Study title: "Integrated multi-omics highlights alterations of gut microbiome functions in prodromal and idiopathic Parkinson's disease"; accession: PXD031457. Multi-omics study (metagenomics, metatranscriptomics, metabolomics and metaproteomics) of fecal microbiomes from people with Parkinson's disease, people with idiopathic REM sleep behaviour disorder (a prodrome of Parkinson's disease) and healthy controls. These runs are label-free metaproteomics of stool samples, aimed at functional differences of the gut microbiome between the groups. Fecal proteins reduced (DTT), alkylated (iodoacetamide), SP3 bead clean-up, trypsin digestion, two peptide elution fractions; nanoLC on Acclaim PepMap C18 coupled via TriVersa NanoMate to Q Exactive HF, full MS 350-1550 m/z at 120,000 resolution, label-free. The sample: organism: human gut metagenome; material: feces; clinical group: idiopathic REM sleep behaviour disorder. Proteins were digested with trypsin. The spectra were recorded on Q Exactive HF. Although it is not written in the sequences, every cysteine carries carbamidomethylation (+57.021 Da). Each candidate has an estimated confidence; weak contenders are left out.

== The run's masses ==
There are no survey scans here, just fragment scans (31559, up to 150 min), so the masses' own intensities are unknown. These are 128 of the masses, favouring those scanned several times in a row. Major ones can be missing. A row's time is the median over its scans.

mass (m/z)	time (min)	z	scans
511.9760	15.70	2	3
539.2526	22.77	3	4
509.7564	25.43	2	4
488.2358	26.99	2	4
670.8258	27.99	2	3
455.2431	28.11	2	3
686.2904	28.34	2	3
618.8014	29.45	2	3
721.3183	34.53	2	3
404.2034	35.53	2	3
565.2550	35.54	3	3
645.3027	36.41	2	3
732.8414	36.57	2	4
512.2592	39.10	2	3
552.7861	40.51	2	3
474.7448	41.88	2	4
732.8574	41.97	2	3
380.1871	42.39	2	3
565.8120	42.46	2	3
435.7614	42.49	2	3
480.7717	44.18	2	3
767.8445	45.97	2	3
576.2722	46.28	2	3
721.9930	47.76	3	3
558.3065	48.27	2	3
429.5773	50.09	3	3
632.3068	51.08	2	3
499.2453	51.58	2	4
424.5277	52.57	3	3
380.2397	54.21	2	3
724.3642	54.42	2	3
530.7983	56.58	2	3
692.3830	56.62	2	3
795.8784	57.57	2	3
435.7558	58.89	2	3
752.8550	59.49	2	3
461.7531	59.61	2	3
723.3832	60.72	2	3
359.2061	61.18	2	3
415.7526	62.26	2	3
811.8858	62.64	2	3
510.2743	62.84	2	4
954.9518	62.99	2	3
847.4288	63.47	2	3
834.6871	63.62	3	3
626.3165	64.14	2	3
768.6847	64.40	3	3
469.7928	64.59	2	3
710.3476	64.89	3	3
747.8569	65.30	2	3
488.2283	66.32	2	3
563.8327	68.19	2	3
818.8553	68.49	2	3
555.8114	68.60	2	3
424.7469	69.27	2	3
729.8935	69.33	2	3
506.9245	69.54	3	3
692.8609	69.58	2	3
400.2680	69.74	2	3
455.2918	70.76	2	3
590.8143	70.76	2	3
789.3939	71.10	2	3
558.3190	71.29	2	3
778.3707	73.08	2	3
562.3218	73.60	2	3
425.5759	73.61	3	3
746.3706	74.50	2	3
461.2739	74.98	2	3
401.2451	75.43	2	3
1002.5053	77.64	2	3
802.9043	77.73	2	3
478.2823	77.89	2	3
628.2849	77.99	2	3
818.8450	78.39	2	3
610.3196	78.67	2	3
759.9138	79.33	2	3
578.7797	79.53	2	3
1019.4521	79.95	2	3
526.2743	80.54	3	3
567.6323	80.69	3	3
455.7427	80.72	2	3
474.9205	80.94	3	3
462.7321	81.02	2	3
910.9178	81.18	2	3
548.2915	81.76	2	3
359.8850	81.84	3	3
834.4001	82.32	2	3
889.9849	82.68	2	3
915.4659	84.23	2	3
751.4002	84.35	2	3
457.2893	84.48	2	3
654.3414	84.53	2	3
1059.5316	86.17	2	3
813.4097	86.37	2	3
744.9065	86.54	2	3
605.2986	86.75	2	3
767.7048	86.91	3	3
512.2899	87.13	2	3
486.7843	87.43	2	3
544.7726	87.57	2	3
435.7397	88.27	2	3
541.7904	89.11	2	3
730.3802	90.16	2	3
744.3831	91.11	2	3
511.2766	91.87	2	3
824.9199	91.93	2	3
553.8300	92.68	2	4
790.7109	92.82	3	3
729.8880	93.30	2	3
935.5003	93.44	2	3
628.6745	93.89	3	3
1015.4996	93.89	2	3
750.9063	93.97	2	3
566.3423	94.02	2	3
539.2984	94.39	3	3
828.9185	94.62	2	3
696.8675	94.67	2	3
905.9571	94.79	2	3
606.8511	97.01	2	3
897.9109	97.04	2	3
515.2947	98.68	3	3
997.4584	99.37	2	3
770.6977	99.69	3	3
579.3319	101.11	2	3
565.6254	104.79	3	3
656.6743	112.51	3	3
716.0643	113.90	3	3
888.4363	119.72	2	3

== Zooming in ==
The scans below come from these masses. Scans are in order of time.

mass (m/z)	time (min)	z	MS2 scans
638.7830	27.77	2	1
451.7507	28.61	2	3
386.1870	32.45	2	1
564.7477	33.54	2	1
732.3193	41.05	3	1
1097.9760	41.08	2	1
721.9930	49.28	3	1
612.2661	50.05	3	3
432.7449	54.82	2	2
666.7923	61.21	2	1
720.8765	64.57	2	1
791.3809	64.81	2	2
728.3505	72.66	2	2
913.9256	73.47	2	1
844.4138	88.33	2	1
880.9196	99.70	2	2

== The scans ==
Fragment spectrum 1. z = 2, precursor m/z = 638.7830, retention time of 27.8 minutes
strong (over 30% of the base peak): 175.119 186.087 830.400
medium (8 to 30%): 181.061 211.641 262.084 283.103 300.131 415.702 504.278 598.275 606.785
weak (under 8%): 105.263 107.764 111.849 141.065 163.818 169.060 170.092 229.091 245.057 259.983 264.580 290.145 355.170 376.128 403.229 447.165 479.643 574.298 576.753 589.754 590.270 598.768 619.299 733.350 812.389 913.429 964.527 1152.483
Top hit: ANNM(ox)PNDTIDR
Estimated confidence: 0.99
Matched peaks: 830.400 y7+ | 175.119 y1+ | 186.087 b2+ | 504.278 y4+ | 300.131 b3+ | 606.785 prec-CH4SO++ | 283.103 b3-NH3+ | 262.084 internal-NM(ox) | 415.702 y7++ | 290.145 y2+ | 619.299 y5+ | 447.165 b4+ | 733.350 y6+ | 229.091 internal-NN | 376.128 internal-NNM(ox) | 812.389 y7-H2O+ | 169.060 b2-NH3+ | 403.229 y3+

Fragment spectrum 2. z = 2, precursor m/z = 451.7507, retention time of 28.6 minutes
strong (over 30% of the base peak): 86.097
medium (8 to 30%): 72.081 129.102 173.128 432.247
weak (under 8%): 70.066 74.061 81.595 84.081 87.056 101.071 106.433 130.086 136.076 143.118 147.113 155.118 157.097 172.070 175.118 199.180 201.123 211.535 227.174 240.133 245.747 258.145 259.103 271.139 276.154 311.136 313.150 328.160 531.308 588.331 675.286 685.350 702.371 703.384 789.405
Top hit: LSNGVGVEK
Estimated confidence: 0.99
Matched peaks: 86.097 immonium L/I | 173.128 a2+ | 432.247 y4+ | 72.081 immonium V | 129.102 y1-H2O+ | 201.123 b2+ | 87.056 immonium N | 276.154 y2+ | 588.331 y6+ | 147.113 y1+ | 258.145 y2-H2O+ | 789.405 y8+ | 84.081 immonium K-NH3 | 702.371 y7+ | 130.086 y1-NH3+ | 259.103 internal-SNG | 172.070 internal-NG | 271.139 internal-NGV | 157.097 internal-GV | 685.350 y7-NH3+ | 328.160 internal-NGVG | 531.308 y5+

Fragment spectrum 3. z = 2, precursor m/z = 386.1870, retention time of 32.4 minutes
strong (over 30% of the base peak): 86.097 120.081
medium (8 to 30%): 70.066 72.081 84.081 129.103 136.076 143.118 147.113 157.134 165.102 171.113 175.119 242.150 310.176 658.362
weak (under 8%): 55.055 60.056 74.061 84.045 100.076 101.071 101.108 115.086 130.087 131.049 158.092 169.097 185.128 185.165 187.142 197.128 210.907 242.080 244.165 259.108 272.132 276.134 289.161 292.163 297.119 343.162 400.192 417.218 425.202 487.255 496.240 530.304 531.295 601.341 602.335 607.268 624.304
Top hit: unassigned

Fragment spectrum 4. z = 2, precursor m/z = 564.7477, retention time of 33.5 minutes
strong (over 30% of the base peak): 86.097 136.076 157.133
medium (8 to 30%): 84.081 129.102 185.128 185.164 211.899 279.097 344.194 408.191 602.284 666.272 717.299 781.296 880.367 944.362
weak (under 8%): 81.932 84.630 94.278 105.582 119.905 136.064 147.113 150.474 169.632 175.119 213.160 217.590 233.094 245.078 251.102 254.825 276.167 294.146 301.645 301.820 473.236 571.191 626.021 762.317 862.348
Top hit: AIYDEENM(ox)K
Estimated confidence: 0.99
Matched peaks: 157.133 a2+ | 86.097 immonium L/I | 136.076 immonium Y | 880.367 y7-CH4SO+ | 185.128 b2+ | 129.102 y1-H2O+ | 717.299 y6-CH4SO+ | 279.097 internal-YD | 781.296 y6+ | 666.272 y5+ | 84.081 immonium K-NH3 | 944.362 y7+ | 408.191 y3+ | 147.113 y1+ | 251.102 internal-YD-CO | 294.146 y2+ | 473.236 y4-CH4SO+

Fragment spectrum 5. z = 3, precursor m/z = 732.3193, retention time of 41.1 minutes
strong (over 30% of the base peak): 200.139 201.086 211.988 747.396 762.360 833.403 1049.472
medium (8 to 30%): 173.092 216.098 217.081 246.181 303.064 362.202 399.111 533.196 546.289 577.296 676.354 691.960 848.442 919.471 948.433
Top hit: AENTQENADTATDASENADVK at M+1
Estimated confidence: 0.90
Matched peaks: 762.360 y7+ | 833.403 y8+ | 1049.472 y10+ | 201.086 b2+ | 173.092 a2+ | 948.433 y9+ | 246.181 y2+ | 217.081 internal-DT | 546.289 y5+ | 216.098 internal-NT

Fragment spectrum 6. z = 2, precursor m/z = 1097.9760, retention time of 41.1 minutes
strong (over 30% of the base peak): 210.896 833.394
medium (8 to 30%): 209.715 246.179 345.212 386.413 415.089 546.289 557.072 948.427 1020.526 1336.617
Top hit: AENTQENADTATDASENADVK at M+1
Estimated confidence: 0.60
Close rivals: anything else, 0.40
Matched peaks: 833.394 y8+ | 246.179 y2+ | 546.289 y5+ | 948.427 y9+

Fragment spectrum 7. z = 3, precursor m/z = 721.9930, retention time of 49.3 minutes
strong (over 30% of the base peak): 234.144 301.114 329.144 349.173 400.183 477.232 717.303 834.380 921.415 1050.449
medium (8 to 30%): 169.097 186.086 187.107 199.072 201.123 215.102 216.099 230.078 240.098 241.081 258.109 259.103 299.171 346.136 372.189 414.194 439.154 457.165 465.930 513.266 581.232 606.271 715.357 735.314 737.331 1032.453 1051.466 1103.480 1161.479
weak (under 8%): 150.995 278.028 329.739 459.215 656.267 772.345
Top hit: VDNALQSGNSQESVT(fo)EQDSK
Estimated confidence: 0.90
Matched peaks: 717.303 y6-H2O+ | 921.415 y8+ | 301.114 internal-DNA | 234.144 y2+ | 400.183 b4+ | 329.144 b3+ | 834.380 y7+ | 1050.449 y9+ | 349.173 y3+ | 477.232 y4+ | 735.314 y6+ | 513.266 b5+ | 372.189 a4+ | 216.099 internal-QS | 230.078 internal-DN | 259.103 internal-SGN | 215.102 b2+ | 240.098 internal-QE-H2O | 414.194 internal-DNAL | 1161.479 y10-NH3+ | 606.271 y5+ | 1032.453 y9-H2O+ | 258.109 internal-QE | 299.171 internal-NAL | 187.107 a2+ | 346.136 internal-SGNS | 186.086 internal-NA | 459.215 y4-H2O+

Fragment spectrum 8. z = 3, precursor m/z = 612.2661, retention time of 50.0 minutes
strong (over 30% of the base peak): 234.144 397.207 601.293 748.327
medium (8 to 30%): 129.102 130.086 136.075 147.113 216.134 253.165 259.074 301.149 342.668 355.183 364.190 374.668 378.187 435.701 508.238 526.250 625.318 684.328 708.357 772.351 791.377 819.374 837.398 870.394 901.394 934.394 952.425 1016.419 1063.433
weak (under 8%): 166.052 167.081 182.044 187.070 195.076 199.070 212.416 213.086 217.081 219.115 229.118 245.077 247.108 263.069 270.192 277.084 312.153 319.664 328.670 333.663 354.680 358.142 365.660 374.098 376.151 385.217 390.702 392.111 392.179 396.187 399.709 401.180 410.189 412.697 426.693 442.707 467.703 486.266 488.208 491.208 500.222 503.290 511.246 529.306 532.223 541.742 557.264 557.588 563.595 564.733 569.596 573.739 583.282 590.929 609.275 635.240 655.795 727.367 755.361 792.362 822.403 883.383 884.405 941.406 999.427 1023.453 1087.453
Top hit: unassigned

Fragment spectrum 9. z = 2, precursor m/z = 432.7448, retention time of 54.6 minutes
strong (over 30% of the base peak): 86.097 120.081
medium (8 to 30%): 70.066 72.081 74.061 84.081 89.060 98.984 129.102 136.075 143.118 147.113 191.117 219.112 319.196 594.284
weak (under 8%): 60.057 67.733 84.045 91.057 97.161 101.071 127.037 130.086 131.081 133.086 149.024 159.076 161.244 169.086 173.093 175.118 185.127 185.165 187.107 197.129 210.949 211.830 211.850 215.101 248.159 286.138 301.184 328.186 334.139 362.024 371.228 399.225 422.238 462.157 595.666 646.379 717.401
Top hit: FADVIATK
Estimated confidence: 0.98
Matched peaks: 120.081 immonium F | 86.097 immonium L/I | 191.117 a2+ | 72.081 immonium V | 74.061 immonium T | 129.102 y1-H2O+ | 147.113 y1+ | 319.196 y3+ | 84.081 immonium K-NH3 | 219.112 b2+ | 130.086 y1-NH3+ | 248.159 y2+ | 286.138 internal-ADV | 646.379 y6+ | 334.139 b3+ | 215.101 internal-DV | 328.186 internal-DVI | 399.225 internal-ADVI | 173.093 internal-AT | 301.184 y3-H2O+ | 185.127 internal-IA | 187.107 internal-DV-CO

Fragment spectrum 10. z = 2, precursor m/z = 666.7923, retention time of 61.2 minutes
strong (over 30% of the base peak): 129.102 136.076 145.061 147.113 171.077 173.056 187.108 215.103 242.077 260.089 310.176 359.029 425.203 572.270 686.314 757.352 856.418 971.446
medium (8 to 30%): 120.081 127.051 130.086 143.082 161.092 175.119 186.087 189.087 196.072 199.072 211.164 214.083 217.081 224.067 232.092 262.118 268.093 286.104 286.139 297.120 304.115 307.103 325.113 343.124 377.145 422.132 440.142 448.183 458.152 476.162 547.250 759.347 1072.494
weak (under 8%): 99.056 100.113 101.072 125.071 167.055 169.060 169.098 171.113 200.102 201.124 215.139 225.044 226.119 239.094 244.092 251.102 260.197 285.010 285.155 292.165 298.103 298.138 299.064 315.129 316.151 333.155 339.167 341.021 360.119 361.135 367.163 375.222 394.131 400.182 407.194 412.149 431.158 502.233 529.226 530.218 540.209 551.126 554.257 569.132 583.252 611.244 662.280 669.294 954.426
Top hit: DGSTDVANFDYK at M+1
Estimated confidence: 0.99
Matched peaks: 310.176 y2+ | 757.352 y6+ | 173.056 b2+ | 147.113 y1+ | 187.108 internal-DV-CO | 242.077 b3-H2O+ | 129.102 y1-H2O+ | 145.061 a2+ | 856.418 y7+ | 425.203 y3+ | 171.077 internal-ST-H2O | 572.270 y4+ | 260.089 b3+ | 136.076 immonium Y | 971.446 y8+ | 686.314 y5+ | 215.103 internal-DV | 343.124 b4-H2O+ | 130.086 y1-NH3+ | 186.087 internal-AN | 232.092 a3+ | 448.183 internal-ANFD | 217.081 internal-TD | 262.118 internal-NF | 377.145 internal-NFD | 458.152 b5-H2O+ | 120.081 immonium F | 189.087 internal-ST | 286.104 internal-STD-H2O | 304.115 internal-STD | 1072.494 y9+ | 476.162 b5+ | 286.139 internal-DVA | 199.072 internal-TD-H2O | 161.092 internal-ST-CO | 333.155 internal-ANF | 292.165 y2-H2O+ | 171.113 internal-VA | 316.151 internal-TDV | 298.138 internal-TDV-H2O | 400.182 internal-DVAN | 285.155 internal-VAN | 954.426 y8-NH3+ | 407.194 y3-H2O+ | 540.209 internal-NFDY | 669.294 y5-NH3+ | 554.257 y4-H2O+ | 361.135 b4+

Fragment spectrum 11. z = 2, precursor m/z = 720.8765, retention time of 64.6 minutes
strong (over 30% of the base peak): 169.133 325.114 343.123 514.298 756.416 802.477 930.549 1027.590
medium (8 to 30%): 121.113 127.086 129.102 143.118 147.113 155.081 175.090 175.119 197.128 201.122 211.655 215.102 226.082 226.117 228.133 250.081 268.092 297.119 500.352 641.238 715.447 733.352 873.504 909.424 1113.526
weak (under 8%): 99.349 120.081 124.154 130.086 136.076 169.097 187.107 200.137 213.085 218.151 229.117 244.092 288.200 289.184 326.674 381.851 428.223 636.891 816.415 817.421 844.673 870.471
Top hit: (pyro)-QSSGAPGASSQIVIR
Estimated confidence: 0.99
Matched peaks: 1027.590 y10+ | 343.123 b4+ | 325.114 b4-H2O+ | 802.477 y7+ | 514.298 y10++ | 930.549 y9+ | 155.081 internal-PG | 127.086 internal-PG-CO | 226.117 internal-GAP | 175.119 y1+ | 715.447 y6+ | 873.504 y8+ | 500.352 y4+ | 268.092 b3-H2O+ | 169.097 internal-AP | 288.200 y2+

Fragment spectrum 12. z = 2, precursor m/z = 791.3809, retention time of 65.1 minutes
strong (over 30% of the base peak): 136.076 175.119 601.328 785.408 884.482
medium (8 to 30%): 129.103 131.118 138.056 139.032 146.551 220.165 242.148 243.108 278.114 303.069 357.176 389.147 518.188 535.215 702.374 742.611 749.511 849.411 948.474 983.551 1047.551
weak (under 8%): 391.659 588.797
Top hit: YNQEVVM(ox)TPITDR
Estimated confidence: 0.99
Matched peaks: 136.076 immonium Y | 884.482 y8-CH4SO+ | 175.119 y1+ | 601.328 y5+ | 785.408 y7-CH4SO+ | 278.114 b2+ | 1047.551 y9+ | 983.551 y9-CH4SO+ | 849.411 y7+ | 948.474 y8+ | 702.374 y6+ | 535.215 b4+ | 518.188 b4-NH3+ | 243.108 internal-NQ | 357.176 internal-QEV | 389.147 b3-NH3+ | 588.797 y10++

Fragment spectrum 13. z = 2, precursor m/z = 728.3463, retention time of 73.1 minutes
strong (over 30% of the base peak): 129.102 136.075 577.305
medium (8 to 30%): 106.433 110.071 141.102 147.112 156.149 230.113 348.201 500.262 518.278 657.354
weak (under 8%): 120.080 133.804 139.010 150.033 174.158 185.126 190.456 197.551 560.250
Top hit: not identified

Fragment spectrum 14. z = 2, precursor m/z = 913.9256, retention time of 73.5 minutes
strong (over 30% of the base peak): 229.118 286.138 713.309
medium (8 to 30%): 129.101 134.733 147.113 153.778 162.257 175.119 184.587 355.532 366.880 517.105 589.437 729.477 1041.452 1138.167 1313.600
Top hit: IDGVEATVDNVSNDSYK at M+1
Estimated confidence: 0.85
Close rivals: anything else, 0.15
Matched peaks: 286.138 b3+ | 713.309 y6+ | 229.118 b2+ | 1041.452 y9+ | 129.101 y1-H2O+ | 147.113 y1+

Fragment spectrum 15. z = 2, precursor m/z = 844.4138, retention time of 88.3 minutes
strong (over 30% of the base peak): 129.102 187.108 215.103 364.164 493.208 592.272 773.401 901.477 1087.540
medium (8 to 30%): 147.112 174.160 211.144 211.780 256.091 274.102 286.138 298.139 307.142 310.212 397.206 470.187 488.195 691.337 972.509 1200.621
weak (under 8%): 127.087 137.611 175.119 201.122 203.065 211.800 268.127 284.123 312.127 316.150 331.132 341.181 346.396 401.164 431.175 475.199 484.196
Top hit: DVADSIDAPLVVEGCK
Estimated confidence: 0.99
Matched peaks: 187.108 a2+ | 129.102 y1-H2O+ | 215.103 b2+ | 901.477 y8+ | 592.272 y5+ | 1087.540 y10+ | 493.208 y4+ | 364.164 y3+ | 972.509 y9+ | 286.138 b3+ | 274.102 internal-ADS | 256.091 internal-ADS-H2O | 488.195 b5+ | 147.112 y1+ | 691.337 y6+ | 211.144 internal-PL | 470.187 b5-H2O+ | 1200.621 y11+ | 310.212 internal-PLV | 307.142 y2+ | 397.206 internal-IDAP | 298.139 internal-DSI-H2O | 401.164 b4+ | 316.150 internal-DSI | 201.122 internal-SI | 431.175 internal-DSID | 284.123 internal-DAP | 203.065 internal-DS | 268.127 b3-H2O+

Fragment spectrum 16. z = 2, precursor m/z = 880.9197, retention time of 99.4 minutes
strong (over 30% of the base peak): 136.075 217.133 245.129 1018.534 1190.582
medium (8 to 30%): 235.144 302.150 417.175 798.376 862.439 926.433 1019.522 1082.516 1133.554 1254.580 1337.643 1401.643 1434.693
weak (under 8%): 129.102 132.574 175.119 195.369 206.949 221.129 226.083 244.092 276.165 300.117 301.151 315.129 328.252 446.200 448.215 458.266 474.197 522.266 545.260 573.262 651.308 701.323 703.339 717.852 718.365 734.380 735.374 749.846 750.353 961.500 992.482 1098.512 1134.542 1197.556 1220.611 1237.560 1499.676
Top hit: YVPFGN(deam)GVQFEM(ox)VTR
Estimated confidence: 0.99
Matched peaks: 136.075 immonium Y | 245.129 b2-H2O+ | 235.144 a2+ | 1254.580 y11+ | 302.150 internal-PFG | 417.175 internal-PFGN(deam) | 1337.643 y12-CH4SO+ | 1082.516 y9+ | 1133.554 y10-CH4SO+ | 862.439 y7-CH4SO+ | 926.433 y7+ | 1434.693 y13-CH4SO+ | 798.376 y6+ | 1401.643 y12+ | 175.119 y1+ | 717.852 y13-CH4SO++ | 276.165 y2+ | 734.380 y6-CH4SO+ | 651.308 y5+ | 750.353 y13++ isotope | 749.846 y13++ | 961.500 y8-CH4SO+ | 474.197 internal-PFGN(deam)G | 522.266 y4+ | 1197.556 y10+ | 1237.560 y11-NH3+ | 701.323 y12++ | 573.262 internal-PFGN(deam)GV | 458.266 y4-CH4SO+

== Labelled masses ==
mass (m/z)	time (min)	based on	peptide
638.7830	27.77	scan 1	ANNM(ox)PNDTIDR
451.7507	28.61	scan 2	LSNGVGVEK
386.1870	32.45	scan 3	no label
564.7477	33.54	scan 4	AIYDEENM(ox)K
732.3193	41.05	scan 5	AENTQENADTATDASENADVK at M+1
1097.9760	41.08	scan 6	AENTQENADTATDASENADVK at M+1 (uncertain)
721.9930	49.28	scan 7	VDNALQSGNSQESVT(fo)EQDSK
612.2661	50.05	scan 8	no label
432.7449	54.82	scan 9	FADVIATK
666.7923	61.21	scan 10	DGSTDVANFDYK at M+1
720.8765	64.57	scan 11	(pyro)-QSSGAPGASSQIVIR
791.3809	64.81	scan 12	YNQEVVM(ox)TPITDR
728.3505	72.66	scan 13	no label
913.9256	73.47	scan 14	IDGVEATVDNVSNDSYK at M+1
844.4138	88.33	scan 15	DVADSIDAPLVVEGCK
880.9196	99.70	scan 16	YVPFGN(deam)GVQFEM(ox)VTR